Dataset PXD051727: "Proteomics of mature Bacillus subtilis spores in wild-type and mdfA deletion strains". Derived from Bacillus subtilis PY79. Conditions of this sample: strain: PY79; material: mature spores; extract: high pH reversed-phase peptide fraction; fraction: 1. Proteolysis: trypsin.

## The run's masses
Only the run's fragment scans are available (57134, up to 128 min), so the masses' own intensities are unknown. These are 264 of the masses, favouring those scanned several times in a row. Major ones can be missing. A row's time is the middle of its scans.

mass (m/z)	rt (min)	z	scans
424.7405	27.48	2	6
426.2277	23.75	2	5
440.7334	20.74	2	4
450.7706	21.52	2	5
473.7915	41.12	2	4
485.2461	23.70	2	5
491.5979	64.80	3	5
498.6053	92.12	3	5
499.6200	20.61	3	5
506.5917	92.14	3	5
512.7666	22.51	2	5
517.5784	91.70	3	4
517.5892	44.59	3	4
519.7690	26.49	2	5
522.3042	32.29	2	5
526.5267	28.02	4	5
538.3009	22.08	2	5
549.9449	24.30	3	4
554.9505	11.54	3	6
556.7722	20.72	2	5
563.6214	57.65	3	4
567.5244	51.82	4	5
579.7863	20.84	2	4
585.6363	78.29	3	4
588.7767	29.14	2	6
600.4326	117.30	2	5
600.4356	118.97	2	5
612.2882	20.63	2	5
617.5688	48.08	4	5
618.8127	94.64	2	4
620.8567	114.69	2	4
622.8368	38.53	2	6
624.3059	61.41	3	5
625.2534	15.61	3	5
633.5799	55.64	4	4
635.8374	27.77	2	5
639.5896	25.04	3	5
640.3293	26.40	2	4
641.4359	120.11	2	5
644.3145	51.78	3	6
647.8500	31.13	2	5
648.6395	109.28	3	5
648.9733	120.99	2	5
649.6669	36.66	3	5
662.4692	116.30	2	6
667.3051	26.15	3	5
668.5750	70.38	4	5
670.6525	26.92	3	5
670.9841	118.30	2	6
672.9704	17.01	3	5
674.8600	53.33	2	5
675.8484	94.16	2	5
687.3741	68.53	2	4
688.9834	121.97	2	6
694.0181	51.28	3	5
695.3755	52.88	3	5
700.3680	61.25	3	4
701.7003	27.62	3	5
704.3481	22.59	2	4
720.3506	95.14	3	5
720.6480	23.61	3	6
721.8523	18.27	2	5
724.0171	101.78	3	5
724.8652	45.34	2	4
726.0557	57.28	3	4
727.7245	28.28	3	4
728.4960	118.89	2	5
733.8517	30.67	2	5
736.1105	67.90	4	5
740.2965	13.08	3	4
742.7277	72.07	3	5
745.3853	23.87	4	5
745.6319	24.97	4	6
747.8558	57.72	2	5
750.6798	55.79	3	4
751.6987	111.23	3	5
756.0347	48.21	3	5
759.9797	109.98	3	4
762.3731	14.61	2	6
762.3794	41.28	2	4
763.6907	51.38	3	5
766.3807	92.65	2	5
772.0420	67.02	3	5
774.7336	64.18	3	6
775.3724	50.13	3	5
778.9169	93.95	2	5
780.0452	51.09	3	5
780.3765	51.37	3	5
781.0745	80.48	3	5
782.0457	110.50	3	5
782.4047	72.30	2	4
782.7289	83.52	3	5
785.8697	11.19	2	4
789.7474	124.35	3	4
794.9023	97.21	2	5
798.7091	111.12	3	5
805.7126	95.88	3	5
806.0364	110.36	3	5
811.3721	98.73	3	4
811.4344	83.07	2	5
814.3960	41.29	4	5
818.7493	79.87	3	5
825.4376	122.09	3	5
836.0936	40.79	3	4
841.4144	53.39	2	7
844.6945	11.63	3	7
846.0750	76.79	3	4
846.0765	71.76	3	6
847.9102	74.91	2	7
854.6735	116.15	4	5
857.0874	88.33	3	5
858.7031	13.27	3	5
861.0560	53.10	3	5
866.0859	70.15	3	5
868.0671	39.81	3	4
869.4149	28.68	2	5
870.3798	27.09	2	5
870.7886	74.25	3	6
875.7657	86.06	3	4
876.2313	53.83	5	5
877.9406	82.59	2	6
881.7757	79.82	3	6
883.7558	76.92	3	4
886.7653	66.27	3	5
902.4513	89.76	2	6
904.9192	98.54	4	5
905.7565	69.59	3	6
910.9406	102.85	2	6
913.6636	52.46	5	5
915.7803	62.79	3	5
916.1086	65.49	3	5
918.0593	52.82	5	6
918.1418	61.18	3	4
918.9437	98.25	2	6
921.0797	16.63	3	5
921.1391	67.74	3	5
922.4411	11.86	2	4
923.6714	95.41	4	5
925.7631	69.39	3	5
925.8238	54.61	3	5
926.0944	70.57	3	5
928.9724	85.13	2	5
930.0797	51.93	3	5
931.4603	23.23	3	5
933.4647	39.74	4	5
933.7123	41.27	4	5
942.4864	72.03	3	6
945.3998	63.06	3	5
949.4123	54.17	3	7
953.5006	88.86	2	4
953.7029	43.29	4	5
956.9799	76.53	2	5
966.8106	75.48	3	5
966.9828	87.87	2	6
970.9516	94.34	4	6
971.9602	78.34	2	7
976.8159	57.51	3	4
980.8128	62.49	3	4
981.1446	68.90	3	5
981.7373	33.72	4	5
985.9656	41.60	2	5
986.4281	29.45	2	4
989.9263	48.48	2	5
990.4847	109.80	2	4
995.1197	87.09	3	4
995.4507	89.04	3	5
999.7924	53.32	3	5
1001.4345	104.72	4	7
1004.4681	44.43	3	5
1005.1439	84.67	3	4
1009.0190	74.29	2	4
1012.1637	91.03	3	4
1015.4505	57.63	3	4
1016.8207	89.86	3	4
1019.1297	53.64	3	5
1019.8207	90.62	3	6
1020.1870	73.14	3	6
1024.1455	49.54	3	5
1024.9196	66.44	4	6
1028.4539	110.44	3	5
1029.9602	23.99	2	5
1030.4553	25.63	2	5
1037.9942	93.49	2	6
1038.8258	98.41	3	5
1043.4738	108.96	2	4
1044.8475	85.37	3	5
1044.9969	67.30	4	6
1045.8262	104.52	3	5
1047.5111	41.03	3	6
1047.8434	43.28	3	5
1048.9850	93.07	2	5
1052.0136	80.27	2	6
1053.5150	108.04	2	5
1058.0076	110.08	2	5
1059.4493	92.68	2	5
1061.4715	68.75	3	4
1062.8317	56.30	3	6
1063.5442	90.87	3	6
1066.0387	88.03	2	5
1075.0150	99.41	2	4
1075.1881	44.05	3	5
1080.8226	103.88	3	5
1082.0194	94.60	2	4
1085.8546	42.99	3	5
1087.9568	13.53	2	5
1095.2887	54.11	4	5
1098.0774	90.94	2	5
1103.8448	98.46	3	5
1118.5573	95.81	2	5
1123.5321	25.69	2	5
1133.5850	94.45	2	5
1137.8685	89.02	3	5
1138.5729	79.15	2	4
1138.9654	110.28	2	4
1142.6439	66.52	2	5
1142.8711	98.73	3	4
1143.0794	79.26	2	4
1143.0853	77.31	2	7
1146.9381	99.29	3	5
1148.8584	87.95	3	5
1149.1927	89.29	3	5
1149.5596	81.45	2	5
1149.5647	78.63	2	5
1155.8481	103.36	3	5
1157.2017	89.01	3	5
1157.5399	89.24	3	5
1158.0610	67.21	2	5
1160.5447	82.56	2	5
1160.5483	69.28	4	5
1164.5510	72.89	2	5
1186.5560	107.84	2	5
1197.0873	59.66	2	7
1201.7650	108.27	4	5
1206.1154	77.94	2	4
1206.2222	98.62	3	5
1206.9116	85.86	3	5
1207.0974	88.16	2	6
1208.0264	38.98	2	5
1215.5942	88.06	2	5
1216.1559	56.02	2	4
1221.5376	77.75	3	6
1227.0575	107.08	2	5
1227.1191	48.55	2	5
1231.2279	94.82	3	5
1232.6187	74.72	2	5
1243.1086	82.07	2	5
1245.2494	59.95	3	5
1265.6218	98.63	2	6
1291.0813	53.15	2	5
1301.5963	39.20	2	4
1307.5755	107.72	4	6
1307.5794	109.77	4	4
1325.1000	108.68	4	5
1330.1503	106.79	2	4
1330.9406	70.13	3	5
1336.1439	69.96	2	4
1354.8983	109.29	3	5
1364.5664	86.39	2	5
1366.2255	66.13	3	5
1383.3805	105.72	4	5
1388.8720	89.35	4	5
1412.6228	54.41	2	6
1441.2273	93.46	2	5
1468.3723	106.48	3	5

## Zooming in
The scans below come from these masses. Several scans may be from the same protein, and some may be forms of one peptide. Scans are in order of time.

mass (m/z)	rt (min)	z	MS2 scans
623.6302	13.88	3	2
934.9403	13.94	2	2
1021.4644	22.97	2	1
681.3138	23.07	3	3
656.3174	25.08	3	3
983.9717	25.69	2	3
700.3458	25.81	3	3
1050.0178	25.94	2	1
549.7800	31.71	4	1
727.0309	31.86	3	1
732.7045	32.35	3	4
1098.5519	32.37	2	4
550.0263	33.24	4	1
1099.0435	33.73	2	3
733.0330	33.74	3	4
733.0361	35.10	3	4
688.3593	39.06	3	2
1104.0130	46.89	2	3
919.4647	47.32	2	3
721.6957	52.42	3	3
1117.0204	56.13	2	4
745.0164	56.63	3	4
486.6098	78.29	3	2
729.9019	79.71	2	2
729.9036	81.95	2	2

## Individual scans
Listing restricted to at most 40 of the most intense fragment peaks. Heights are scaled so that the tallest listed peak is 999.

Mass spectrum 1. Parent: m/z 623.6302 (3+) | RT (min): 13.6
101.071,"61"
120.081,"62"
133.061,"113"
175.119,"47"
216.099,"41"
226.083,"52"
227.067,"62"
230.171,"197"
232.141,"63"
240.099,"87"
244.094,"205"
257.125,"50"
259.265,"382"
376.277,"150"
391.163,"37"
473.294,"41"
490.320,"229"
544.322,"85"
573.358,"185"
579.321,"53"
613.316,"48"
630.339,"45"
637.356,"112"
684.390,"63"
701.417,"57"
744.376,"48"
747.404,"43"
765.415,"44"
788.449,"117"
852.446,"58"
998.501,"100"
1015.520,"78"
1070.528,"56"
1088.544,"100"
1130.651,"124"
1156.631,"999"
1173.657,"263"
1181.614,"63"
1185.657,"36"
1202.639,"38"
Peptide: DQFNQQQQSQM[+15.9949]NK[+229.1629]
Chance of being right: 0.99
Protein: Spore coat protein F-like protein YhcQ (yhcQ, P54601)
Explained peaks: 376.277 is y1 +K[+229.1629], 490.320 is y2 +N, 637.356 is y3 +M[+15.9949], 765.415 is y4 +Q, 852.446 is y5 +S, 244.094 is b2 +DQ, 391.163 is b3 +F, 473.294 is y2-17, 573.358 is y3-64, 701.417 is y4-64, 747.404 is y4-18, 788.449 is y5-64, 226.083 is b2-18, 227.067 is b2-17, 216.099 is a2, 101.071 is imm Q, 120.081 is imm F, 230.171 is whole tag

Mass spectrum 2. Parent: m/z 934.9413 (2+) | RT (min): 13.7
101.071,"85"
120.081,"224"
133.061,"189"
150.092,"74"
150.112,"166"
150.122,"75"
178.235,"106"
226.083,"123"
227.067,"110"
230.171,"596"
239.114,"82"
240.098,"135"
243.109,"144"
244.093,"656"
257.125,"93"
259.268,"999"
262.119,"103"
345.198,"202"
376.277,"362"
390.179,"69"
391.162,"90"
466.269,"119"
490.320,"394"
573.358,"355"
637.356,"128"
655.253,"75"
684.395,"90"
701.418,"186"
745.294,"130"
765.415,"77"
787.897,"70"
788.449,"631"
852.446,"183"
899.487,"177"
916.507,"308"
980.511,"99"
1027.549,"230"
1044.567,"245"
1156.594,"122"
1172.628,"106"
The same neutral mass as scan 1, at another charge and at about the same time. Recurring here: scan 1's b2, b3, y1, y2, y3, y4 and y5.
Peptide: DQFNQQQQSQM[+15.9949]NK[+229.1629]
Chance of being right: 0.99
Protein: Spore coat protein F-like protein YhcQ (yhcQ, P54601)
Explained peaks: 376.277 is y1 +K[+229.1629], 490.320 is y2 +N, 637.356 is y3 +M[+15.9949], 765.415 is y4 +Q, 852.446 is y5 +S, 980.511 is y6 +Q, 244.093 is b2 +DQ, 391.162 is b3 +F, 573.358 is y3-64, 701.418 is y4-64, 788.449 is y5-64, 916.507 is y6-64, 1044.567 is y7-64, 1172.628 is y8-64, 226.083 is b2-18, 227.067 is b2-17, 390.179 is internal QFN, 101.071 is imm Q, 120.081 is imm F, 230.171 is whole tag

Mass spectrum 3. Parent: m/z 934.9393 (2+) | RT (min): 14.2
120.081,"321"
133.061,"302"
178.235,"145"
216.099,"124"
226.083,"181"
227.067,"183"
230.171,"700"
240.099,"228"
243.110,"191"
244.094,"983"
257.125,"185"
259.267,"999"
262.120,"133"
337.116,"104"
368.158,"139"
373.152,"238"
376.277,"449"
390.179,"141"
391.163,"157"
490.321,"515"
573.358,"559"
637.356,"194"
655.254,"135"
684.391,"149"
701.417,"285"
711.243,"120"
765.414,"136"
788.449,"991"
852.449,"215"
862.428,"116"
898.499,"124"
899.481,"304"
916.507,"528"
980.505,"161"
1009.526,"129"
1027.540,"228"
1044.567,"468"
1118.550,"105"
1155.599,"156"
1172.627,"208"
Same precursor as scan 2. Recurring here: scan 2's b2, b3, y1, y2, y3, y4, y5 and y6.
Peptide: DQFNQQQQSQM[+15.9949]NK[+229.1629]
Chance of being right: 0.99
Protein: Spore coat protein F-like protein YhcQ (yhcQ, P54601)
Explained peaks: 376.277 is y1 +K[+229.1629], 490.321 is y2 +N, 637.356 is y3 +M[+15.9949], 765.414 is y4 +Q, 852.449 is y5 +S, 980.505 is y6 +Q, 244.094 is b2 +DQ, 391.163 is b3 +F, 573.358 is y3-64, 701.417 is y4-64, 788.449 is y5-64, 916.507 is y6-64, 1044.567 is y7-64, 1172.627 is y8-64, 226.083 is b2-18, 227.067 is b2-17, 373.152 is b3-18, 216.099 is a2, 390.179 is internal QFN, 120.081 is imm F, 230.171 is whole tag

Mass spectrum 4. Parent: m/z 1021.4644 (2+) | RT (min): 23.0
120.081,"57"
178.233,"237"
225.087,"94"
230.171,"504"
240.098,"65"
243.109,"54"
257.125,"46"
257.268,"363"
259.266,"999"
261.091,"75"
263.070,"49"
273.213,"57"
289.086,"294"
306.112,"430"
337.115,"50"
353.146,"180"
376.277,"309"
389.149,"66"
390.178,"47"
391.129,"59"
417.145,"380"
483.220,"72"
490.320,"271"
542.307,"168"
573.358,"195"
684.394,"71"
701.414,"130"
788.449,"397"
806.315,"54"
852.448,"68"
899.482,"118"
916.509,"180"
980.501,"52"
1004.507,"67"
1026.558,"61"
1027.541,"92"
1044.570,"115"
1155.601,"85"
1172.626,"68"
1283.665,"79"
Against scan 1, this peptide measures about 173.05 Da heavier. Shared peaks include scan 1's y1, y2 and y5. Shifted by that mass: scan 1's b2 to 417.145 (b3 here).
Peptide: [+42.0106]-MDQFNQQQQSQM[+15.9949]NK[+229.1629]
Chance of being right: 0.99
Protein: Spore coat protein F-like protein YhcQ (yhcQ, P54601)
Explained peaks: 376.277 is y1 +K[+229.1629], 490.320 is y2 +N, 852.448 is y5 +SQM[+15.9949], 980.501 is y6 +Q, 289.086 is b2 +[+42.0106]-MD, 417.145 is b3 +Q, 806.315 is b6 +FNQ, 573.358 is y3-64, 701.414 is y4-64, 788.449 is y5-64, 916.509 is y6-64, 1044.570 is y7-64, 1172.626 is y8-64, 261.091 is a2, 389.149 is a3, 390.178 is internal QFN, 120.081 is imm F, 230.171 is whole tag

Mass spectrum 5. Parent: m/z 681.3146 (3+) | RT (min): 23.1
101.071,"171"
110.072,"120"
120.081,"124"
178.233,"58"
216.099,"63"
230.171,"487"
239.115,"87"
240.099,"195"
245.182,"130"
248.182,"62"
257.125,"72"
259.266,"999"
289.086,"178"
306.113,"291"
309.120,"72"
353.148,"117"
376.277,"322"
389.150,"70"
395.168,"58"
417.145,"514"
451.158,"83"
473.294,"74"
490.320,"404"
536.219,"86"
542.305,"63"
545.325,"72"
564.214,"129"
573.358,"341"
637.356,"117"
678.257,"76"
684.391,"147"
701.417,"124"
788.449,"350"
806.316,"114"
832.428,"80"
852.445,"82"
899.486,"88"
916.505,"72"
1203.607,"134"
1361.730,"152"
Same neutral mass as scan 4, at another charge and at about the same time. Recurring here: that scan's b2, b3, b6, y1, y2 and y5.
Peptide: [+42.0106]-MDQFNQQQQSQM[+15.9949]NK[+229.1629]
Chance of being right: 0.99
Protein: Spore coat protein F-like protein YhcQ (yhcQ, P54601)
Explained peaks: 376.277 is y1 +K[+229.1629], 490.320 is y2 +N, 637.356 is y3 +M[+15.9949], 852.445 is y5 +SQ, 289.086 is b2 +[+42.0106]-MD, 417.145 is b3 +Q, 564.214 is b4 +F, 678.257 is b5 +N, 806.316 is b6 +Q, 473.294 is y2-17, 573.358 is y3-64, 701.417 is y4-64, 788.449 is y5-64, 916.505 is y6-64, 389.150 is a3, 536.219 is a4, 101.071 is imm Q, 120.081 is imm F, 230.171 is whole tag

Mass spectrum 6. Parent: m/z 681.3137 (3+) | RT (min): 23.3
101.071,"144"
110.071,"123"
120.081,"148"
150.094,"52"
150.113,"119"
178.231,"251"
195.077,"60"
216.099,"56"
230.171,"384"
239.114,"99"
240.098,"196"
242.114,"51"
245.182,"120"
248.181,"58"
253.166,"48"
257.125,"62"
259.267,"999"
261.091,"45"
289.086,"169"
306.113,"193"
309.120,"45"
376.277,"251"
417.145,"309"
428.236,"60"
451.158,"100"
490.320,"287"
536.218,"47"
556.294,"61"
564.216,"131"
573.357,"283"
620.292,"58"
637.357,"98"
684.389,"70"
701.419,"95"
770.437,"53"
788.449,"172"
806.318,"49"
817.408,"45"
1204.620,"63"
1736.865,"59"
Same precursor as scan 5 and at about the same time. The peaks in common include that scan's b2, b3, b4, b6, y1, y2 and y3.
Peptide: [+42.0106]-MDQFNQQQQSQM[+15.9949]NK[+229.1629]
Chance of being right: 0.99
Protein: Spore coat protein F-like protein YhcQ (yhcQ, P54601)
Explained peaks: 376.277 is y1 +K[+229.1629], 490.320 is y2 +N, 637.357 is y3 +M[+15.9949], 289.086 is b2 +[+42.0106]-MD, 417.145 is b3 +Q, 564.216 is b4 +F, 806.318 is b6 +NQ, 573.357 is y3-64, 701.419 is y4-64, 788.449 is y5-64, 261.091 is a2, 536.218 is a4, 101.071 is imm Q, 120.081 is imm F, 230.171 is whole tag

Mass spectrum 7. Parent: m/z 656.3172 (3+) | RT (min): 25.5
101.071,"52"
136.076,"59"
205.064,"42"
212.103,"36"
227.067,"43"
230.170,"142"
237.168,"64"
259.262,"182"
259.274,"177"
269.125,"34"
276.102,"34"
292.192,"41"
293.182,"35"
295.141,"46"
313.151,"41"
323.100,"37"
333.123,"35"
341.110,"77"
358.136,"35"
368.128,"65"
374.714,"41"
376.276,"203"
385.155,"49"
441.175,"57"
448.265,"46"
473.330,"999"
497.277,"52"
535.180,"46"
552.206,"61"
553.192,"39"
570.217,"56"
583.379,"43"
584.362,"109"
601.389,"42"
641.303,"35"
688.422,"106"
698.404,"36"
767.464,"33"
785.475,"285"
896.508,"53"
Peptide: EDNQTVYGM[+15.9949]QPSQPK[+229.1629]
Chance of being right: 0.90
Protein: Spore coat protein F-like protein YhcQ (yhcQ, P54601)
Explained peaks: 376.276 is y1 +K[+229.1629], 473.330 is y2 +P, 237.168 is y2^2+, 601.389 is y3 +Q, 688.422 is y4 +S, 785.475 is y5 +P, 583.379 is y3-18, 584.362 is y3-17, 767.464 is y5-18, 896.508 is y6-17, 448.265 is y6-18^2+, 227.067 is b2-18, 341.110 is b3-18, 570.217 is b5-18, 205.064 is internal GM[+15.9949], 276.102 is internal M[+15.9949]Q, 295.141 is internal QPS-18, 313.151 is internal QPS, 333.123 is internal GM[+15.9949]Q, 358.136 is internal DNQ, 368.128 is internal YGM[+15.9949], 101.071 is imm Q, 136.076 is imm Y, 230.170 is whole tag

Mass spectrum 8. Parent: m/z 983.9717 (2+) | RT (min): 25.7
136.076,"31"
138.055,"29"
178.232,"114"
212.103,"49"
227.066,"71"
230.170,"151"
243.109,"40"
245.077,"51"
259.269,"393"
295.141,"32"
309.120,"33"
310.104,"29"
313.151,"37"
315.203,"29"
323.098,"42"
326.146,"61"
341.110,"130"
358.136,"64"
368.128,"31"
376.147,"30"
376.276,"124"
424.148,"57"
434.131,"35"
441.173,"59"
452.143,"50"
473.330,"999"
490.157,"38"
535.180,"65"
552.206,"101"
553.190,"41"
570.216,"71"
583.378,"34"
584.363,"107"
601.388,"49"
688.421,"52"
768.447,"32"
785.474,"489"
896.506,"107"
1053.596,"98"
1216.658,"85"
The same neutral mass as scan 7, in a different charge state and at about the same time. Shared peaks include scan 7's y1, y2, y3, y4 and y5.
Peptide: EDNQTVYGM[+15.9949]QPSQPK[+229.1629]
Chance of being right: 0.90
Protein: Spore coat protein F-like protein YhcQ (yhcQ, P54601)
Explained peaks: 376.276 is y1 +K[+229.1629], 473.330 is y2 +P, 601.388 is y3 +Q, 688.421 is y4 +S, 785.474 is y5 +P, 245.077 is b2 +ED, 583.378 is y3-18, 584.363 is y3-17, 768.447 is y5-17, 896.506 is y6-17, 1053.596 is y8-64, 1216.658 is y9-64, 227.066 is b2-18, 341.110 is b3-18, 570.216 is b5-18, 243.109 is internal NQ, 295.141 is internal QPS-18, 313.151 is internal QPS, 358.136 is internal DNQ, 368.128 is internal YGM[+15.9949], 136.076 is imm Y, 230.170 is whole tag

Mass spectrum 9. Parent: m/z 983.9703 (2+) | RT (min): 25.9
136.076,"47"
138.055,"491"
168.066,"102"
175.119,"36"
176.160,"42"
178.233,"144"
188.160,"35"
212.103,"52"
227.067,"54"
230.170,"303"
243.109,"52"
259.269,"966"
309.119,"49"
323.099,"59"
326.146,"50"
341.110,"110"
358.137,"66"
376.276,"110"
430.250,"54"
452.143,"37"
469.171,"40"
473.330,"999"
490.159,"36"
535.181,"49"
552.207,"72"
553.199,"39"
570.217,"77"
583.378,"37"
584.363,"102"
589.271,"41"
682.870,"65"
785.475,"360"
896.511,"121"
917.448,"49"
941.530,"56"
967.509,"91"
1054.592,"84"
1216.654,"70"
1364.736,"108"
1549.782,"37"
Same precursor as scan 8 and at about the same time. The peaks in common include scan 8's y1, y2 and y5.
Peptide: EDNQTVYGM[+15.9949]QPSQPK[+229.1629]
Chance of being right: 0.60
Protein: Spore coat protein F-like protein YhcQ (yhcQ, P54601), if the peptide is right
Explained peaks: 376.276 is y1 +K[+229.1629], 473.330 is y2 +P, 785.475 is y5 +PSQ, 583.378 is y3-18, 584.363 is y3-17, 896.511 is y6-17, 1216.654 is y9-64, 227.067 is b2-18, 341.110 is b3-18, 469.171 is b4-18, 570.217 is b5-18, 358.137 is internal DNQ, 136.076 is imm Y, 230.170 is whole tag

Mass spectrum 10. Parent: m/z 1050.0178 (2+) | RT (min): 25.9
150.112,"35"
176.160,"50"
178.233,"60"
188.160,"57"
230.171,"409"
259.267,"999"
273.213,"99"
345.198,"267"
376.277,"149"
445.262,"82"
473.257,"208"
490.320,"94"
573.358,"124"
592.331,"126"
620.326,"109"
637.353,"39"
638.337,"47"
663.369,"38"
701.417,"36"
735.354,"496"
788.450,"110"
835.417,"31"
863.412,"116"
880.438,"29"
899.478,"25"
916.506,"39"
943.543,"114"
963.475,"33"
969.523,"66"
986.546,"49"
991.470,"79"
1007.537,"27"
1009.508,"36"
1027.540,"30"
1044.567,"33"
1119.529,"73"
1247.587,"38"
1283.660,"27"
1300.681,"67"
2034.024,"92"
Against scan 1, this peptide measures about 230.15 Da heavier. Recurring here: scan 1's y1, y2 and y3.
Peptide: [+229.1629]-DQFN[+0.9840]QQQQSQM[+15.9949]NK[+229.1629]
Chance of being right: 0.99
Protein: Spore coat protein F-like protein YhcQ (yhcQ, P54601)
Explained peaks: 376.277 is y1 +K[+229.1629], 490.320 is y2 +N, 637.353 is y3 +M[+15.9949], 345.198 is b1 +[+229.1629]-D, 473.257 is b2 +Q, 620.326 is b3 +F, 735.354 is b4 +N[+0.9840], 863.412 is b5 +Q, 991.470 is b6 +Q, 1119.529 is b7 +Q, 1247.587 is b8 +Q, 573.358 is y3-64, 701.417 is y4-64, 788.450 is y5-64, 835.417 is y5-17, 916.506 is y6-64, 963.475 is y6-17, 1044.567 is y7-64, 1300.681 is y9-64, 445.262 is a2, 592.331 is a3, 230.171 is whole tag

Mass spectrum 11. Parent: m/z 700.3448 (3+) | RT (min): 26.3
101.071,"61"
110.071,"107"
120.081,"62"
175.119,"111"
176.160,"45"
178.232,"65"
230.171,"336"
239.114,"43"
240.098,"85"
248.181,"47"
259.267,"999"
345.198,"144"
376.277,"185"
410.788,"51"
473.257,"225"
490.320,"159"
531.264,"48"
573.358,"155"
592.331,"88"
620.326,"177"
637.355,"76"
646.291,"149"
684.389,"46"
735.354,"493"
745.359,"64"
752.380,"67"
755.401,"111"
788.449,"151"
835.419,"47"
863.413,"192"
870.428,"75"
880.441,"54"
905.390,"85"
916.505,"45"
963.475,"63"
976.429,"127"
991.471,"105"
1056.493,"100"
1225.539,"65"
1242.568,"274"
The same neutral mass as scan 10, at another charge and at about the same time. The peaks in common include scan 10's b2, b3, b4, b5, b6, y1, y2 and y3.
Peptide: [+229.1629]-DQFN[+0.9840]QQQQSQM[+15.9949]NK[+229.1629]
Chance of being right: 0.99
Protein: Spore coat protein F-like protein YhcQ (yhcQ, P54601)
Explained peaks: 376.277 is y1 +K[+229.1629], 490.320 is y2 +N, 637.355 is y3 +M[+15.9949], 345.198 is b1 +[+229.1629]-D, 473.257 is b2 +Q, 620.326 is b3 +F, 735.354 is b4 +N[+0.9840], 863.413 is b5 +Q, 991.471 is b6 +Q, 573.358 is y3-64, 788.449 is y5-64, 835.419 is y5-17, 916.505 is y6-64, 963.475 is y6-17, 592.331 is a3, 101.071 is imm Q, 120.081 is imm F, 230.171 is whole tag

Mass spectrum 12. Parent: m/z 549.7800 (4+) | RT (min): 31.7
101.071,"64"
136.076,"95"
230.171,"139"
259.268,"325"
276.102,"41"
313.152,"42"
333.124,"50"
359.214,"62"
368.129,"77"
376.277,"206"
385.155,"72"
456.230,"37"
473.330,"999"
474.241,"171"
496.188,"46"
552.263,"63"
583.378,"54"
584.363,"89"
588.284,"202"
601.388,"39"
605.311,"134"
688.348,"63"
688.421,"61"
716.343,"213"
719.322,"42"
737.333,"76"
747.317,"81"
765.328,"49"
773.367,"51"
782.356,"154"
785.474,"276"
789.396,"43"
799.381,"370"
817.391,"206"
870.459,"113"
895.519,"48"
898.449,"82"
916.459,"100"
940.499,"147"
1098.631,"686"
Relative to scan 7, this peptide measures about 229.16 Da heavier. The peaks in common include scan 7's y1, y2, y3, y4 and y5.
Peptide: [+229.1629]-EDNQTVYGM[+15.9949]QPSQPK[+229.1629]
Chance of being right: 0.99
Protein: Spore coat protein F-like protein YhcQ (yhcQ, P54601)
Explained peaks: 376.277 is y1 +K[+229.1629], 473.330 is y2 +P, 601.388 is y3 +Q, 688.421 is y4 +S, 785.474 is y5 +P, 359.214 is b1 +[+229.1629]-E, 474.241 is b2 +D, 588.284 is b3 +N, 716.343 is b4 +Q, 817.391 is b5 +T, 916.459 is b6 +V, 583.378 is y3-18, 584.363 is y3-17, 895.519 is y6-18, 456.230 is b2-18, 799.381 is b5-18, 898.449 is b6-18, 688.348 is a4, 789.396 is a5, 276.102 is internal M[+15.9949]Q, 313.152 is internal QPS, 333.124 is internal GM[+15.9949]Q, 368.129 is internal YGM[+15.9949], 496.188 is internal YGM[+15.9949]Q, 101.071 is imm Q, 136.076 is imm Y, 230.171 is whole tag

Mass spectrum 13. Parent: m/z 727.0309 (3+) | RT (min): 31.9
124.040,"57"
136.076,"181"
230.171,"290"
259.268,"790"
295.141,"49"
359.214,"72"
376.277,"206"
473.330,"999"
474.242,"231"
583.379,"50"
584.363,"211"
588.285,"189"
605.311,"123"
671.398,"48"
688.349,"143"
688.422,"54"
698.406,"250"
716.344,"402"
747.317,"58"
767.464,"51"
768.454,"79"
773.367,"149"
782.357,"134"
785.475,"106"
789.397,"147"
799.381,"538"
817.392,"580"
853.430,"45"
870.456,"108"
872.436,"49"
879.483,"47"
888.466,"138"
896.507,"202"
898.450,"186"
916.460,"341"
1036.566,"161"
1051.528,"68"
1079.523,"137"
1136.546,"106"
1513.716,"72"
Peptide: no reliable match

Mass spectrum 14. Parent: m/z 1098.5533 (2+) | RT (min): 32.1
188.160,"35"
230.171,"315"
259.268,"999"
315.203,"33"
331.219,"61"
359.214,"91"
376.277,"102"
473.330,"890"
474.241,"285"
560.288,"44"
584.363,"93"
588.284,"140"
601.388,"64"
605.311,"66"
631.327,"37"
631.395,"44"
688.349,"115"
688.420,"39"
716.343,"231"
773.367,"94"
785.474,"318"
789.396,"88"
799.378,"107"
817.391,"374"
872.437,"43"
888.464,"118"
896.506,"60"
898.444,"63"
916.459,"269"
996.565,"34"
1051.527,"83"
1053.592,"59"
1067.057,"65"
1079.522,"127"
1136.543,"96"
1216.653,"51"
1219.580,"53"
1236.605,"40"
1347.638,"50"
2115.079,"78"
Same neutral mass as scan 12, in a different charge state and at about the same time. Shared peaks include scan 12's b4, b5, b6, y1, y2, y3, y4 and y5.
Peptide: [+229.1629]-EDNQTVYGM[+15.9949]QPSQPK[+229.1629]
Chance of being right: 0.99
Protein: Spore coat protein F-like protein YhcQ (yhcQ, P54601)
Explained peaks: 376.277 is y1 +K[+229.1629], 473.330 is y2 +P, 601.388 is y3 +Q, 688.420 is y4 +S, 785.474 is y5 +P, 359.214 is b1 +[+229.1629]-E, 474.241 is b2 +D, 588.284 is b3 +N, 716.343 is b4 +Q, 817.391 is b5 +T, 916.459 is b6 +V, 1079.522 is b7 +Y, 1136.543 is b8 +G, 584.363 is y3-17, 896.506 is y6-17, 996.565 is y7-64, 1053.592 is y8-64, 1216.653 is y9-64, 799.378 is b5-18, 898.444 is b6-18, 1219.580 is b9-64, 1347.638 is b10-64, 331.219 is a1, 560.288 is a3, 688.349 is a4, 789.396 is a5, 888.464 is a6, 1051.527 is a7, 230.171 is whole tag

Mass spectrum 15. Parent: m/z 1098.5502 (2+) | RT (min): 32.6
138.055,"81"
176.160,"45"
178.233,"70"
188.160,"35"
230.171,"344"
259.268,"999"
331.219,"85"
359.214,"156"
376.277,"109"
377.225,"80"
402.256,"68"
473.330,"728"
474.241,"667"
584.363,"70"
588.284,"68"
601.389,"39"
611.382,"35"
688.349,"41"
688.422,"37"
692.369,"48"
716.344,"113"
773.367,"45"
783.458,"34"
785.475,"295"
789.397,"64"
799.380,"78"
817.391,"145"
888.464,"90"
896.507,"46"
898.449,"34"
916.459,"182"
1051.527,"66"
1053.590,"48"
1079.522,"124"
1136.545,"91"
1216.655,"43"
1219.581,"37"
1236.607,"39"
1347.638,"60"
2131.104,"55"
The same neutral mass as scan 12, at another charge. Shared peaks include scan 12's b4, b5, b6, y1, y2, y3, y4 and y5.
Peptide: [+229.1629]-EDNQTVYGM[+15.9949]QPSQPK[+229.1629]
Chance of being right: 0.99
Protein: Spore coat protein F-like protein YhcQ (yhcQ, P54601)
Explained peaks: 376.277 is y1 +K[+229.1629], 473.330 is y2 +P, 601.389 is y3 +Q, 688.422 is y4 +S, 785.475 is y5 +P, 359.214 is b1 +[+229.1629]-E, 474.241 is b2 +D, 588.284 is b3 +N, 716.344 is b4 +Q, 817.391 is b5 +T, 916.459 is b6 +V, 1079.522 is b7 +Y, 1136.545 is b8 +G, 584.363 is y3-17, 896.507 is y6-17, 1053.590 is y8-64, 1216.655 is y9-64, 799.380 is b5-18, 898.449 is b6-18, 1219.581 is b9-64, 1347.638 is b10-64, 331.219 is a1, 688.349 is a4, 789.397 is a5, 888.464 is a6, 1051.527 is a7, 230.171 is whole tag

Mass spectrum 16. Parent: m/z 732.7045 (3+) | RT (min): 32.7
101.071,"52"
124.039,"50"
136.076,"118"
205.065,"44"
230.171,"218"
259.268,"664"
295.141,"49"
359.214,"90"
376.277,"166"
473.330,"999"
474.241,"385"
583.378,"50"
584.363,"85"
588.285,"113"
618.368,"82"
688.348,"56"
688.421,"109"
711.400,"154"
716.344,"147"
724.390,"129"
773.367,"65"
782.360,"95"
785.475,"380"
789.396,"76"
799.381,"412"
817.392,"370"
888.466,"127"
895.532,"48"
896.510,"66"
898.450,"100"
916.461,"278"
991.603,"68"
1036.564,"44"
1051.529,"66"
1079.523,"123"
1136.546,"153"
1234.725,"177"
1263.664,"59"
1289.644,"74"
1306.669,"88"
Same neutral mass as scan 14, at another charge. The peaks in common include that scan's b5, b6, b7, b8, y1, y2, y4 and y5.
Peptide: [+229.1629]-EDNQTVYGM[+15.9949]QPSQPK[+229.1629]
Chance of being right: 0.99
Protein: Spore coat protein F-like protein YhcQ (yhcQ, P54601)
Explained peaks: 376.277 is y1 +K[+229.1629], 473.330 is y2 +P, 688.421 is y4 +SQ, 785.475 is y5 +P, 359.214 is b1 +[+229.1629]-E, 474.241 is b2 +D, 588.285 is b3 +N, 716.344 is b4 +Q, 817.392 is b5 +T, 916.461 is b6 +V, 1079.523 is b7 +Y, 1136.546 is b8 +G, 583.378 is y3-18, 584.363 is y3-17, 896.510 is y6-17, 799.381 is b5-18, 898.450 is b6-18, 688.348 is a4, 789.396 is a5, 888.466 is a6, 1051.529 is a7, 205.065 is internal GM[+15.9949], 101.071 is imm Q, 136.076 is imm Y, 230.171 is whole tag

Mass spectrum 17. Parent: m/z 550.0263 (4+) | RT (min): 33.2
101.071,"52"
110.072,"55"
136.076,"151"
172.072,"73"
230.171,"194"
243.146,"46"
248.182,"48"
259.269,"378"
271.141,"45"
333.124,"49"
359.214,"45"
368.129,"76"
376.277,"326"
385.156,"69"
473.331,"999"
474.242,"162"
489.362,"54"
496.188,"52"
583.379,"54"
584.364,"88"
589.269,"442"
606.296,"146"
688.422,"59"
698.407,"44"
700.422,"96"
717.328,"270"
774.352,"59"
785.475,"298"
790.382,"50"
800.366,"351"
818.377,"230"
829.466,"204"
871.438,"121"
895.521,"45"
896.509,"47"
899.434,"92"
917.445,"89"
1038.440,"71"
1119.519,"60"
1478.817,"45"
Against scan 14, this peptide measures about 0.98 Da heavier. The peaks in common include that scan's b1, b2, y1, y2, y4 and y5. Shifted by that mass: scan 14's b3 to 589.269, b4 to 717.328, b5 to 818.377, b6 to 917.445.
Peptide: [+229.1629]-EDN[+0.9840]QTVYGM[+15.9949]QPSQPK[+229.1629]
Chance of being right: 0.98
Protein: Spore coat protein F-like protein YhcQ (yhcQ, P54601)
Explained peaks: 376.277 is y1 +K[+229.1629], 473.331 is y2 +P, 688.422 is y4 +SQ, 785.475 is y5 +P, 359.214 is b1 +[+229.1629]-E, 474.242 is b2 +D, 589.269 is b3 +N[+0.9840], 717.328 is b4 +Q, 818.377 is b5 +T, 917.445 is b6 +V, 583.379 is y3-18, 584.364 is y3-17, 895.521 is y6-18, 896.509 is y6-17, 800.366 is b5-18, 899.434 is b6-18, 1119.519 is b8-18, 790.382 is a5, 333.124 is internal GM[+15.9949]Q, 368.129 is internal YGM[+15.9949], 496.188 is internal YGM[+15.9949]Q, 101.071 is imm Q, 136.076 is imm Y, 230.171 is whole tag

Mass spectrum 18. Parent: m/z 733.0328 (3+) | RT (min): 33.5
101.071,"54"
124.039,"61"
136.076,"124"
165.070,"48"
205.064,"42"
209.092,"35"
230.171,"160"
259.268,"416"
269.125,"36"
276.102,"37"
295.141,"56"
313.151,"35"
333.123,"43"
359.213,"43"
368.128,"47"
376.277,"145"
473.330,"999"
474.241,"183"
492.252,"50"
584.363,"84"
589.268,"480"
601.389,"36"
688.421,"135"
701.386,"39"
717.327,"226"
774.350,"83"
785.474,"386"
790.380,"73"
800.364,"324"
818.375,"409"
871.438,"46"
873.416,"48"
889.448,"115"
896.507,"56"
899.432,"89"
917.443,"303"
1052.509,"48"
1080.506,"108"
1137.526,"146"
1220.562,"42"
Same neutral mass as scan 17, at another charge and at about the same time. Recurring here: that scan's b3, b4, b5, b6, y1, y2, y4 and y5.
Peptide: [+229.1629]-EDN[+0.9840]QTVYGM[+15.9949]QPSQPK[+229.1629]
Chance of being right: 0.99
Protein: Spore coat protein F-like protein YhcQ (yhcQ, P54601)
Explained peaks: 376.277 is y1 +K[+229.1629], 473.330 is y2 +P, 601.389 is y3 +Q, 688.421 is y4 +S, 785.474 is y5 +P, 359.213 is b1 +[+229.1629]-E, 474.241 is b2 +D, 589.268 is b3 +N[+0.9840], 717.327 is b4 +Q, 818.375 is b5 +T, 917.443 is b6 +V, 1080.506 is b7 +Y, 1137.526 is b8 +G, 584.363 is y3-17, 896.507 is y6-17, 800.364 is b5-18, 899.432 is b6-18, 1220.562 is b9-64, 790.380 is a5, 889.448 is a6, 1052.509 is a7, 205.064 is internal GM[+15.9949], 276.102 is internal M[+15.9949]Q, 295.141 is internal QPS-18, 313.151 is internal QPS, 333.123 is internal GM[+15.9949]Q, 368.128 is internal YGM[+15.9949], 101.071 is imm Q, 136.076 is imm Y, 230.171 is whole tag

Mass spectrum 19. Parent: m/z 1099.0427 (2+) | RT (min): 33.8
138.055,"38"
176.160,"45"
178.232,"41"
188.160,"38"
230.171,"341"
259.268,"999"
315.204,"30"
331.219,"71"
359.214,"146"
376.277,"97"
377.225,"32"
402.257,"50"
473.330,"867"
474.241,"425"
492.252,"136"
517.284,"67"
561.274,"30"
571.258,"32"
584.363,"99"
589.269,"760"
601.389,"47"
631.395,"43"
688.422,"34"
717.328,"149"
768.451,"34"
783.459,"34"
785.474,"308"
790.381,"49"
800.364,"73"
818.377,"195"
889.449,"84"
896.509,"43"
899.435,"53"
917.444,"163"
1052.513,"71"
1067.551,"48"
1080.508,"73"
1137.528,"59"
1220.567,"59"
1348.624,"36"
Same neutral mass as scan 17, at another charge. Recurring here: scan 17's b3, b4, b5, b6, y1, y2, y4 and y5.
Peptide: [+229.1629]-EDN[+0.9840]QTVYGM[+15.9949]QPSQPK[+229.1629]
Chance of being right: 0.99
Protein: Spore coat protein F-like protein YhcQ (yhcQ, P54601)
Explained peaks: 376.277 is y1 +K[+229.1629], 473.330 is y2 +P, 601.389 is y3 +Q, 688.422 is y4 +S, 785.474 is y5 +P, 359.214 is b1 +[+229.1629]-E, 474.241 is b2 +D, 589.269 is b3 +N[+0.9840], 717.328 is b4 +Q, 818.377 is b5 +T, 917.444 is b6 +V, 1080.508 is b7 +Y, 1137.528 is b8 +G, 584.363 is y3-17, 768.451 is y5-17, 896.509 is y6-17, 571.258 is b3-18, 800.364 is b5-18, 899.435 is b6-18, 1220.567 is b9-64, 1348.624 is b10-64, 331.219 is a1, 561.274 is a3, 790.381 is a5, 889.449 is a6, 1052.513 is a7, 230.171 is whole tag

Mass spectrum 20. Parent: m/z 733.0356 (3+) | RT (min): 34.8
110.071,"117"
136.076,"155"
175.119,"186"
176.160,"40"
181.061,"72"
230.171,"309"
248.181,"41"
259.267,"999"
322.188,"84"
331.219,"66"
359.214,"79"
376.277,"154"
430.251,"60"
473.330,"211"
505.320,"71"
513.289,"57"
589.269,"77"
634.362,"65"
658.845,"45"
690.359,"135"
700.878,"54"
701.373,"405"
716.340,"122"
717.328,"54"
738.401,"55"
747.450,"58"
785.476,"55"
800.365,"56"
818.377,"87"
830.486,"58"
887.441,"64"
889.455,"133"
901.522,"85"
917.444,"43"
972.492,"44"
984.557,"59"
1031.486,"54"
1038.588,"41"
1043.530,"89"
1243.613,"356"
The same precursor as scan 18. The peaks in common include that scan's b1, b3, b4, b5, b6, y1, y2 and y5.
Peptide: [+229.1629]-EDN[+0.9840]QTVYGM[+15.9949]QPSQPK[+229.1629]
Chance of being right: 0.95
Protein: Spore coat protein F-like protein YhcQ (yhcQ, P54601)
Explained peaks: 376.277 is y1 +K[+229.1629], 473.330 is y2 +P, 785.476 is y5 +PSQ, 690.359 is y10^2+, 359.214 is b1 +[+229.1629]-E, 589.269 is b3 +DN[+0.9840], 717.328 is b4 +Q, 818.377 is b5 +T, 917.444 is b6 +V, 800.365 is b5-18, 331.219 is a1, 889.455 is a6, 136.076 is imm Y, 230.171 is whole tag

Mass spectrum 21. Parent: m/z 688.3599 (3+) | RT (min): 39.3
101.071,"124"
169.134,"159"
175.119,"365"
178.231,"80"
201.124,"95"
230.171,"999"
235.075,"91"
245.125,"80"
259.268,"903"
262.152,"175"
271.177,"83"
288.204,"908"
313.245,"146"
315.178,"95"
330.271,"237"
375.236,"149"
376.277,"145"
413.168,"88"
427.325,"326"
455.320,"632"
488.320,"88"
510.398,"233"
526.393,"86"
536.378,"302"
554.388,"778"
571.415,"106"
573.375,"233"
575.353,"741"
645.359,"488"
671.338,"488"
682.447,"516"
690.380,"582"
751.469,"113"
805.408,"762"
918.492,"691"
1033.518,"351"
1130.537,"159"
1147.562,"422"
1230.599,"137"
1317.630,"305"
Peptide: K[+229.1629]PVQSM[+15.9949]NDIDDSIISR
Chance of being right: 0.98
Protein: Spore coat protein F-like protein YhcQ (yhcQ, P54601)
Explained peaks: 175.119 is y1 +R, 262.152 is y2 +S, 375.236 is y3 +I, 488.320 is y4 +I, 575.353 is y5 +S, 690.380 is y6 +D, 805.408 is y7 +D, 918.492 is y8 +I, 1033.518 is y9 +D, 1147.562 is y10 +N, 455.320 is b2 +K[+229.1629]P, 554.388 is b3 +V, 682.447 is b4 +Q, 245.125 is y2-17, 1130.537 is y10-17, 1230.599 is y11-64, 1317.630 is y12-64, 536.378 is b3-18, 751.469 is b5-18, 330.271 is a1, 427.325 is a2, 526.393 is a3, 201.124 is internal SI, 235.075 is internal SM[+15.9949], 101.071 is imm Q, 230.171 is whole tag

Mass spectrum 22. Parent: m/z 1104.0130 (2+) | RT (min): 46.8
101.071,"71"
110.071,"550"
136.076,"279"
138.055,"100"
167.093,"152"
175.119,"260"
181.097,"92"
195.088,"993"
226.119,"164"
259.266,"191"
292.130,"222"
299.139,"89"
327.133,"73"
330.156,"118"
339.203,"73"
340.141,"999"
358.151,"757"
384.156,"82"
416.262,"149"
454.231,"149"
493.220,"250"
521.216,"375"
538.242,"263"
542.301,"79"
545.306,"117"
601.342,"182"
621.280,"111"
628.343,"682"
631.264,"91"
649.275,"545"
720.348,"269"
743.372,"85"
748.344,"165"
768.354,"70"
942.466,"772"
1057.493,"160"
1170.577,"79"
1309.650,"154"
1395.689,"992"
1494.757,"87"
Peptide: HGYYQVPQLDAQDM[+15.9949]EQLR
Chance of being right: 0.90
Protein: Spore coat protein F-like protein YhcQ (yhcQ, P54601)
Explained peaks: 175.119 is y1 +R, 416.262 is y3 +QL, 545.306 is y4 +E, 195.088 is b2 +HG, 358.151 is b3 +Y, 521.216 is b4 +Y, 649.275 is b5 +Q, 748.344 is b6 +V, 628.343 is y5-64, 743.372 is y6-64, 942.466 is y8-64, 1057.493 is y9-64, 1170.577 is y10-64, 1395.689 is y12-64, 1494.757 is y13-64, 340.141 is b3-18, 631.264 is b5-18, 167.093 is a2, 330.156 is a3, 493.220 is a4, 621.280 is a5, 720.348 is a6, 226.119 is internal PQ, 292.130 is internal YQ, 299.139 is internal YY-28, 327.133 is internal YY, 339.203 is internal PQL, 384.156 is internal GYY, 454.231 is internal PQLD, 101.071 is imm Q, 110.071 is imm H, 136.076 is imm Y

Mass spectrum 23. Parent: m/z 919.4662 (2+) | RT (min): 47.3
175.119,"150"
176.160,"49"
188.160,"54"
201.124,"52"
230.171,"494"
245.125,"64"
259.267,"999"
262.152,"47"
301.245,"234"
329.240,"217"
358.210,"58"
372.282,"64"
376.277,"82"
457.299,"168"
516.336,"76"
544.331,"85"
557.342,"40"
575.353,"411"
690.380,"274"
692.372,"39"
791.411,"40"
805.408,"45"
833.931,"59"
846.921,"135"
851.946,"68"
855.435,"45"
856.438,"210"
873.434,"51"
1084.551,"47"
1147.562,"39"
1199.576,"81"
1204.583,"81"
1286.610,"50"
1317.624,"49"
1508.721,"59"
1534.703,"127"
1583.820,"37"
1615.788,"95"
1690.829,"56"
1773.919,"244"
Against scan 21, the neutral mass is about 225.14 Da lighter. Shared peaks include scan 21's y1, y2, y5, y6 and y10. Shifted by that mass: scan 21's b3 to 329.240 (b1 here), b4 to 457.299 (b2 here).
Peptide: [+229.1629]-VQSM[+15.9949]NDIDDSIISR
Chance of being right: 0.99
Protein: Spore coat protein F-like protein YhcQ (yhcQ, P54601)
Explained peaks: 175.119 is y1 +R, 262.152 is y2 +S, 575.353 is y5 +SII, 690.380 is y6 +D, 1147.562 is y10, 329.240 is b1 +[+229.1629]-V, 457.299 is b2 +Q, 544.331 is b3 +S, 805.408 is b5 +M[+15.9949]N, 245.125 is y2-17, 358.210 is y3-17, 557.342 is y5-18, 1317.624 is y12-64, 856.438 is b6-64, 1084.551 is b8-64, 1199.576 is b9-64, 1286.610 is b10-64, 301.245 is a1, 516.336 is a3, 230.171 is whole tag

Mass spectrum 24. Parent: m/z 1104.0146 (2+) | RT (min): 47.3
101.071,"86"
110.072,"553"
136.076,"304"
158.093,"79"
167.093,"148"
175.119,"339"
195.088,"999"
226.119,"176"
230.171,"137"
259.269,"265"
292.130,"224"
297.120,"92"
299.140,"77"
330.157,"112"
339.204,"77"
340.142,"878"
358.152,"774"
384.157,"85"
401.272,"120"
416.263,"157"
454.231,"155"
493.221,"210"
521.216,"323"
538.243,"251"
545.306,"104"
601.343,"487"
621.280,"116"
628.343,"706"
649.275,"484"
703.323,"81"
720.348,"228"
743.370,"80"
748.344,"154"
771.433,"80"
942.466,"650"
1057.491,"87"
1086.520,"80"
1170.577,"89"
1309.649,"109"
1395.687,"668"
Same precursor as scan 22. The peaks in common include that scan's b2, b3, b4, b5, b6, y1, y3 and y4.
Peptide: HGYYQVPQLDAQDM[+15.9949]EQLR
Chance of being right: 0.98
Protein: Spore coat protein F-like protein YhcQ (yhcQ, P54601)
Explained peaks: 175.119 is y1 +R, 416.263 is y3 +QL, 545.306 is y4 +E, 195.088 is b2 +HG, 358.152 is b3 +Y, 521.216 is b4 +Y, 649.275 is b5 +Q, 748.344 is b6 +V, 158.093 is y1-17, 628.343 is y5-64, 743.370 is y6-64, 942.466 is y8-64, 1057.491 is y9-64, 1170.577 is y10-64, 1395.687 is y12-64, 340.142 is b3-18, 167.093 is a2, 330.157 is a3, 493.221 is a4, 621.280 is a5, 720.348 is a6, 226.119 is internal PQ, 292.130 is internal YQ, 339.204 is internal PQL, 384.157 is internal GYY, 454.231 is internal PQLD, 101.071 is imm Q, 110.072 is imm H, 136.076 is imm Y

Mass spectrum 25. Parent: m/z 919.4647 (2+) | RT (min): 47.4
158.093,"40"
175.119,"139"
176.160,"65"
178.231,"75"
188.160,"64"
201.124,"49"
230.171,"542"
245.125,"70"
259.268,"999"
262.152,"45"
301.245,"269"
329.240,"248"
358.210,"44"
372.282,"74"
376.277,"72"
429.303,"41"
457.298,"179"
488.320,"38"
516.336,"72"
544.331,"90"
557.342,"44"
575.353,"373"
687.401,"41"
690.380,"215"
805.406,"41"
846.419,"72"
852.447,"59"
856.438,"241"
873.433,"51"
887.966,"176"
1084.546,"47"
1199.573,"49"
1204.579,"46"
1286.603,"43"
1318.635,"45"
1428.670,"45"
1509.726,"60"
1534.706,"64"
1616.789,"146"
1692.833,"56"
The same precursor as scan 23 and at about the same time. Shared peaks include that scan's b1, b2, b3, b5, y1, y2, y5 and y6.
Peptide: [+229.1629]-VQSM[+15.9949]NDIDDSIISR
Chance of being right: 0.99
Protein: Spore coat protein F-like protein YhcQ (yhcQ, P54601)
Explained peaks: 175.119 is y1 +R, 262.152 is y2 +S, 488.320 is y4 +II, 575.353 is y5 +S, 690.380 is y6 +D, 329.240 is b1 +[+229.1629]-V, 457.298 is b2 +Q, 544.331 is b3 +S, 805.406 is b5 +M[+15.9949]N, 158.093 is y1-17, 245.125 is y2-17, 358.210 is y3-17, 557.342 is y5-18, 856.438 is b6-64, 1084.546 is b8-64, 1199.573 is b9-64, 1286.603 is b10-64, 301.245 is a1, 429.303 is a2, 516.336 is a3, 230.171 is whole tag

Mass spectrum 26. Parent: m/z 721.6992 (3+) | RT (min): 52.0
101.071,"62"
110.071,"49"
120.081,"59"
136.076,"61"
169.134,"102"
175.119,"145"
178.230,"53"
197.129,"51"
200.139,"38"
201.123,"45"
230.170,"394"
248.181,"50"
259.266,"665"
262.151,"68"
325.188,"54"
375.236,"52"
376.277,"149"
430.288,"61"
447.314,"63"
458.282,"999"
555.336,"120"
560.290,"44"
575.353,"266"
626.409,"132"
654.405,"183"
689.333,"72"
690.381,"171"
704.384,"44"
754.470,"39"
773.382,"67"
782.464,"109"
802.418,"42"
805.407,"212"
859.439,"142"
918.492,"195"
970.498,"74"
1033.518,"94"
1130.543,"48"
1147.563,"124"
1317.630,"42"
Relative to scan 21, this peptide measures about 100.02 Da heavier. Recurring here: scan 21's y2, y3, y5, y6, y7, y8, y9 and y10. Shifted by that mass: scan 21's b2 to 555.336, b3 to 654.405, b4 to 782.464.
Peptide: [+229.1629]-K[+100.0160]PVQSM[+15.9949]NDIDDSIISR
Chance of being right: 0.90
Protein: Spore coat protein F-like protein YhcQ (yhcQ, P54601)
Explained peaks: 175.119 is y1 +R, 262.151 is y2 +S, 375.236 is y3 +I, 575.353 is y5 +SI, 690.381 is y6 +D, 805.407 is y7 +D, 918.492 is y8 +I, 1033.518 is y9 +D, 1147.563 is y10 +N, 458.282 is b1 +[+229.1629]-K[+100.0160], 555.336 is b2 +P, 654.405 is b3 +V, 782.464 is b4 +Q, 1130.543 is y10-17, 1317.630 is y12-64, 430.288 is a1, 626.409 is a3, 754.470 is a4, 169.134 is internal PV-28, 197.129 is internal PV, 201.123 is internal SI, 325.188 is internal PVQ, 101.071 is imm Q, 230.170 is whole tag

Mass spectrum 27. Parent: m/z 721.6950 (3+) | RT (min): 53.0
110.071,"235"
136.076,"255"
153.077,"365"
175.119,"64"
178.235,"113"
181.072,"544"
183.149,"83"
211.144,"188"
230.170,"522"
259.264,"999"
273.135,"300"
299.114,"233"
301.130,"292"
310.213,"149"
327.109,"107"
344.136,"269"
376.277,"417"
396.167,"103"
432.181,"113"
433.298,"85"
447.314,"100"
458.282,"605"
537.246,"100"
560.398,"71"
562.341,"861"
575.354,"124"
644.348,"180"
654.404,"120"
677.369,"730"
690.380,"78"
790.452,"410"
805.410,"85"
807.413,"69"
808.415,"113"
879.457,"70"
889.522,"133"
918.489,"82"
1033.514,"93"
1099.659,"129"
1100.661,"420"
Peptide: [+229.1629]-K[+100.0160]PVQSM[+15.9949]NDIDDSIISR
Chance of being right: 0.40
Protein: Spore coat protein F-like protein YhcQ (yhcQ, P54601), if the peptide is right
Explained peaks: 175.119 is y1 +R, 575.354 is y5, 690.380 is y6 +D, 805.410 is y7 +D, 918.489 is y8 +I, 1033.514 is y9 +D, 458.282 is b1 +[+229.1629]-K[+100.0160], 654.404 is b3 +PV, 230.170 is whole tag

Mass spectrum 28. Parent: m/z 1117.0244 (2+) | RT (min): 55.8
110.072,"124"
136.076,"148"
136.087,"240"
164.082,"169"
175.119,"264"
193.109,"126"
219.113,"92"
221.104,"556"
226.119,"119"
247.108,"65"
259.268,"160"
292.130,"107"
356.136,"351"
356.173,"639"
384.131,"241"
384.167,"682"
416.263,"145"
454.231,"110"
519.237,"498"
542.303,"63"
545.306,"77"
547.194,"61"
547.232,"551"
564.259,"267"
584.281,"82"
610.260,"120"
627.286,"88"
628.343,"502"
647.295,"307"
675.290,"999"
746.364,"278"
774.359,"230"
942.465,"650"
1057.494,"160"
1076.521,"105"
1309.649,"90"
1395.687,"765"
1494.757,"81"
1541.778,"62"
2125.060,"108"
Peptide: YGYYQVPQLDAQDM[+15.9949]EQLR
Chance of being right: 0.75
Protein: a variant or close relative of Spore coat protein F-like protein YhcQ (yhcQ, P54601), if the peptide is right
Explained peaks: 175.119 is y1 +R, 416.263 is y3 +QL, 545.306 is y4 +E, 628.343 is y5-64, 942.465 is y8-64, 1057.494 is y9-64, 1395.687 is y12-64, 1494.757 is y13-64, 136.076 is imm Y

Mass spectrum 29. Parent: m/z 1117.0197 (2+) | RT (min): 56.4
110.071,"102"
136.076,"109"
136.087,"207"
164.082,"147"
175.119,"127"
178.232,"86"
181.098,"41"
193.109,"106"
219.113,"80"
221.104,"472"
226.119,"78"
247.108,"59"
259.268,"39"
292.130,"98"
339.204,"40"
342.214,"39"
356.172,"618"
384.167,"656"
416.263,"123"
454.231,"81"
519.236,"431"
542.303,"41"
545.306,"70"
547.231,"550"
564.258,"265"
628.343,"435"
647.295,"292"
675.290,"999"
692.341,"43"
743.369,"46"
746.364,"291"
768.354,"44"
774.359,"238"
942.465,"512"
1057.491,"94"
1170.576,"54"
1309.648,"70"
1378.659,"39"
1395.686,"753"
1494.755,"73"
Peptide: YGYYQVPQLDAQDM[+15.9949]EQLR
Chance of being right: 0.85
Protein: a variant or close relative of Spore coat protein F-like protein YhcQ (yhcQ, P54601)
Explained peaks: 175.119 is y1 +R, 416.263 is y3 +QL, 545.306 is y4 +E, 692.341 is y5 +M[+15.9949], 628.343 is y5-64, 743.369 is y6-64, 942.465 is y8-64, 1057.491 is y9-64, 1170.576 is y10-64, 1395.686 is y12-64, 1494.755 is y13-64, 136.076 is imm Y

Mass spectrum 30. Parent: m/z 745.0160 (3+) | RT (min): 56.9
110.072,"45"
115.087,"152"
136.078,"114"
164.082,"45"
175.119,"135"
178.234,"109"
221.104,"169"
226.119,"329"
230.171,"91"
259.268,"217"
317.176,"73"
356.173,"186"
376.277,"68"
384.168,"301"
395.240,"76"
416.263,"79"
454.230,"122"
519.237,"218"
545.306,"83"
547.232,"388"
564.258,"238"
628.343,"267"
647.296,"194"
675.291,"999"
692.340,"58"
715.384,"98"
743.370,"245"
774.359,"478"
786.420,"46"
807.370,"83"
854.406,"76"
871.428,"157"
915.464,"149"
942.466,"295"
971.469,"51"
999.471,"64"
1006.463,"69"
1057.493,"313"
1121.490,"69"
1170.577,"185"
The same neutral mass as scan 29, in a different charge state. The peaks in common include that scan's y1, y3, y4 and y5.
Peptide: YGYYQVPQLDAQDM[+15.9949]EQLR
Chance of being right: 0.99
Protein: a variant or close relative of Spore coat protein F-like protein YhcQ (yhcQ, P54601)
Explained peaks: 175.119 is y1 +R, 416.263 is y3 +QL, 545.306 is y4 +E, 692.340 is y5 +M[+15.9949], 807.370 is y6 +D, 1006.463 is y8 +AQ, 1121.490 is y9 +D, 675.291 is b5, 774.359 is b6 +V, 999.471 is b8 +PQ, 628.343 is y5-64, 743.370 is y6-64, 871.428 is y7-64, 942.466 is y8-64, 1057.493 is y9-64, 1170.577 is y10-64, 971.469 is a8, 454.230 is internal PQLD, 136.078 is imm Y

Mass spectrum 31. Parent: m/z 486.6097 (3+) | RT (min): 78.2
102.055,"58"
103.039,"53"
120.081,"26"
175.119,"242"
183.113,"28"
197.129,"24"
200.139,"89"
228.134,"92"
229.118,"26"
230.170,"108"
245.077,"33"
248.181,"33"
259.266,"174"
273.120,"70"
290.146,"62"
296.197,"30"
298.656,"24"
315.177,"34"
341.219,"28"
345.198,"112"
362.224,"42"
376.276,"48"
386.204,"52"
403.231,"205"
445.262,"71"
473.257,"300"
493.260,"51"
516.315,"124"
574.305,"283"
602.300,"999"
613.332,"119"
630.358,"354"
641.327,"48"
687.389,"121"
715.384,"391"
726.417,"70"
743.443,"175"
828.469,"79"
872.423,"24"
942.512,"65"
Peptide: [+229.1629]-DQELLNILDR
Chance of being right: 0.99
Protein: Spore coat protein F-like protein YhcQ (yhcQ, P54601)
Explained peaks: 175.119 is y1 +R, 290.146 is y2 +D, 403.231 is y3 +L, 516.315 is y4 +I, 630.358 is y5 +N, 743.443 is y6 +L, 345.198 is b1 +[+229.1629]-D, 473.257 is b2 +Q, 602.300 is b3 +E, 715.384 is b4 +L, 828.469 is b5 +L, 942.512 is b6 +N, 273.120 is y2-17, 386.204 is y3-17, 613.332 is y5-17, 726.417 is y6-17, 445.262 is a2, 574.305 is a3, 687.389 is a4, 200.139 is internal LN-28, 228.134 is internal LN, 229.118 is internal LD, 341.219 is internal LLN, 102.055 is imm E, 230.170 is whole tag

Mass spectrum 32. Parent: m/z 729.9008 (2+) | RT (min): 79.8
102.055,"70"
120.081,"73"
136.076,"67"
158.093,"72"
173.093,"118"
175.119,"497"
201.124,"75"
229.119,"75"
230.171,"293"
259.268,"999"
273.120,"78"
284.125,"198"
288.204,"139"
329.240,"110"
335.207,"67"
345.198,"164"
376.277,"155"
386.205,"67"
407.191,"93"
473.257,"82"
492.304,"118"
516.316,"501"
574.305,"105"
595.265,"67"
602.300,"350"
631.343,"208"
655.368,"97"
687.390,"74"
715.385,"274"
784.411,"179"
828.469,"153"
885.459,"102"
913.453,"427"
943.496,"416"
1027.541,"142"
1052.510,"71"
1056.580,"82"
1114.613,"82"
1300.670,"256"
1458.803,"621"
Relative to scan 31, this peptide measures about 0.98 Da heavier. The peaks in common include that scan's b1, b2, b3, b4, b5, y1 and y4. Moved by the same mass: scan 31's b6 to 943.496, y5 to 631.343.
Peptide: [+229.1629]-DQELLN[+0.9840]ILDR
Chance of being right: 0.99
Protein: Spore coat protein F-like protein YhcQ (yhcQ, P54601)
Explained peaks: 175.119 is y1 +R, 516.316 is y4 +ILD, 631.343 is y5 +N[+0.9840], 1114.613 is y9, 345.198 is b1 +[+229.1629]-D, 473.257 is b2 +Q, 602.300 is b3 +E, 715.385 is b4 +L, 828.469 is b5 +L, 943.496 is b6 +N[+0.9840], 1056.580 is b7 +I, 158.093 is y1-17, 273.120 is y2-17, 386.205 is y3-17, 574.305 is a3, 687.390 is a4, 1458.803 is parent, 201.124 is internal LN[+0.9840]-28, 229.119 is internal LN[+0.9840], 102.055 is imm E, 230.171 is whole tag

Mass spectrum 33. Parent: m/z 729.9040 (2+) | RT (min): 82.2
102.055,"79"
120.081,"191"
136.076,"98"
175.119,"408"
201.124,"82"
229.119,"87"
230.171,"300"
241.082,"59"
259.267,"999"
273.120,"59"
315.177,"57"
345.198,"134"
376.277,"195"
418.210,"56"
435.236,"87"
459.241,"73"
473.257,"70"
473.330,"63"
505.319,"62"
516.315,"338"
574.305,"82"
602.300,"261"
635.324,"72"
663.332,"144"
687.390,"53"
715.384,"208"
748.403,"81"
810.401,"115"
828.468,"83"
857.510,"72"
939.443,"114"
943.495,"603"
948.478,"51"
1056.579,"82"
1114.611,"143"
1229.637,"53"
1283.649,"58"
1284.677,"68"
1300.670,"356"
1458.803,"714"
The same precursor as scan 32, but 2 min later. Recurring here: that scan's b3, b4, b5, b6, b7, y1, y4 and y9.
Peptide: [+229.1629]-DQELLN[+0.9840]ILDR
Chance of being right: 0.99
Protein: Spore coat protein F-like protein YhcQ (yhcQ, P54601)
Explained peaks: 175.119 is y1 +R, 516.315 is y4 +ILD, 857.510 is y7 +LLN[+0.9840], 1114.611 is y9 +QE, 345.198 is b1 +[+229.1629]-D, 473.257 is b2 +Q, 602.300 is b3 +E, 715.384 is b4 +L, 828.468 is b5 +L, 943.495 is b6 +N[+0.9840], 1056.579 is b7 +I, 273.120 is y2-17, 574.305 is a3, 687.390 is a4, 1458.803 is parent, 102.055 is imm E, 230.171 is whole tag

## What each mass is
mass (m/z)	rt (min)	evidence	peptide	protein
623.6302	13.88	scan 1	DQFNQQQQSQM[+15.9949]NK[+229.1629]	yhcQ
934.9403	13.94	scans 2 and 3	DQFNQQQQSQM[+15.9949]NK[+229.1629]	yhcQ
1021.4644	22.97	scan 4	[+42.0106]-MDQFNQQQQSQM[+15.9949]NK[+229.1629]	yhcQ
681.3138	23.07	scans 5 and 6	[+42.0106]-MDQFNQQQQSQM[+15.9949]NK[+229.1629]	yhcQ
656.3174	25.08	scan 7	EDNQTVYGM[+15.9949]QPSQPK[+229.1629]	yhcQ
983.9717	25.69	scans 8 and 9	EDNQTVYGM[+15.9949]QPSQPK[+229.1629]	yhcQ
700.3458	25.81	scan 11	[+229.1629]-DQFN[+0.9840]QQQQSQM[+15.9949]NK[+229.1629]	yhcQ
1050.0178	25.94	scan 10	[+229.1629]-DQFN[+0.9840]QQQQSQM[+15.9949]NK[+229.1629]	yhcQ
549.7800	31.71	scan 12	[+229.1629]-EDNQTVYGM[+15.9949]QPSQPK[+229.1629]	yhcQ
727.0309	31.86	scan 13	unassigned	-
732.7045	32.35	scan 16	[+229.1629]-EDNQTVYGM[+15.9949]QPSQPK[+229.1629]	yhcQ
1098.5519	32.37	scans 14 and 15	[+229.1629]-EDNQTVYGM[+15.9949]QPSQPK[+229.1629]	yhcQ
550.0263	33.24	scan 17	[+229.1629]-EDN[+0.9840]QTVYGM[+15.9949]QPSQPK[+229.1629]	yhcQ
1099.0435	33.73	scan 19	[+229.1629]-EDN[+0.9840]QTVYGM[+15.9949]QPSQPK[+229.1629]	yhcQ
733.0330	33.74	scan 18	[+229.1629]-EDN[+0.9840]QTVYGM[+15.9949]QPSQPK[+229.1629]	yhcQ
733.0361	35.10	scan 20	[+229.1629]-EDN[+0.9840]QTVYGM[+15.9949]QPSQPK[+229.1629]	yhcQ
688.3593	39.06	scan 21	K[+229.1629]PVQSM[+15.9949]NDIDDSIISR	yhcQ
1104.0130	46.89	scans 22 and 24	HGYYQVPQLDAQDM[+15.9949]EQLR	yhcQ
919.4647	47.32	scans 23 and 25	[+229.1629]-VQSM[+15.9949]NDIDDSIISR	yhcQ
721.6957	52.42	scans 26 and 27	[+229.1629]-K[+100.0160]PVQSM[+15.9949]NDIDDSIISR	yhcQ
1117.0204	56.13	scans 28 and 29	YGYYQVPQLDAQDM[+15.9949]EQLR	a variant or close relative of yhcQ
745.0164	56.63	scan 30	YGYYQVPQLDAQDM[+15.9949]EQLR	a variant or close relative of yhcQ
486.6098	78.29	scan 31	[+229.1629]-DQELLNILDR	yhcQ
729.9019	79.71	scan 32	[+229.1629]-DQELLN[+0.9840]ILDR	yhcQ
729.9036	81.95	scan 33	[+229.1629]-DQELLN[+0.9840]ILDR	yhcQ

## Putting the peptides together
- Scans 1, 2, 3, 4, 5, 6, 7, 8, 10, 11, 12, 14, 15, 16, 17, 18, 19, 20, 21, 22, 23, 24, 25, 26, 29, 30, 31, 32 and 33: 8 peptides of Spore coat protein F-like protein YhcQ (yhcQ, P54601) or of its close relatives. Scans 9, 27 and 28 may belong here too.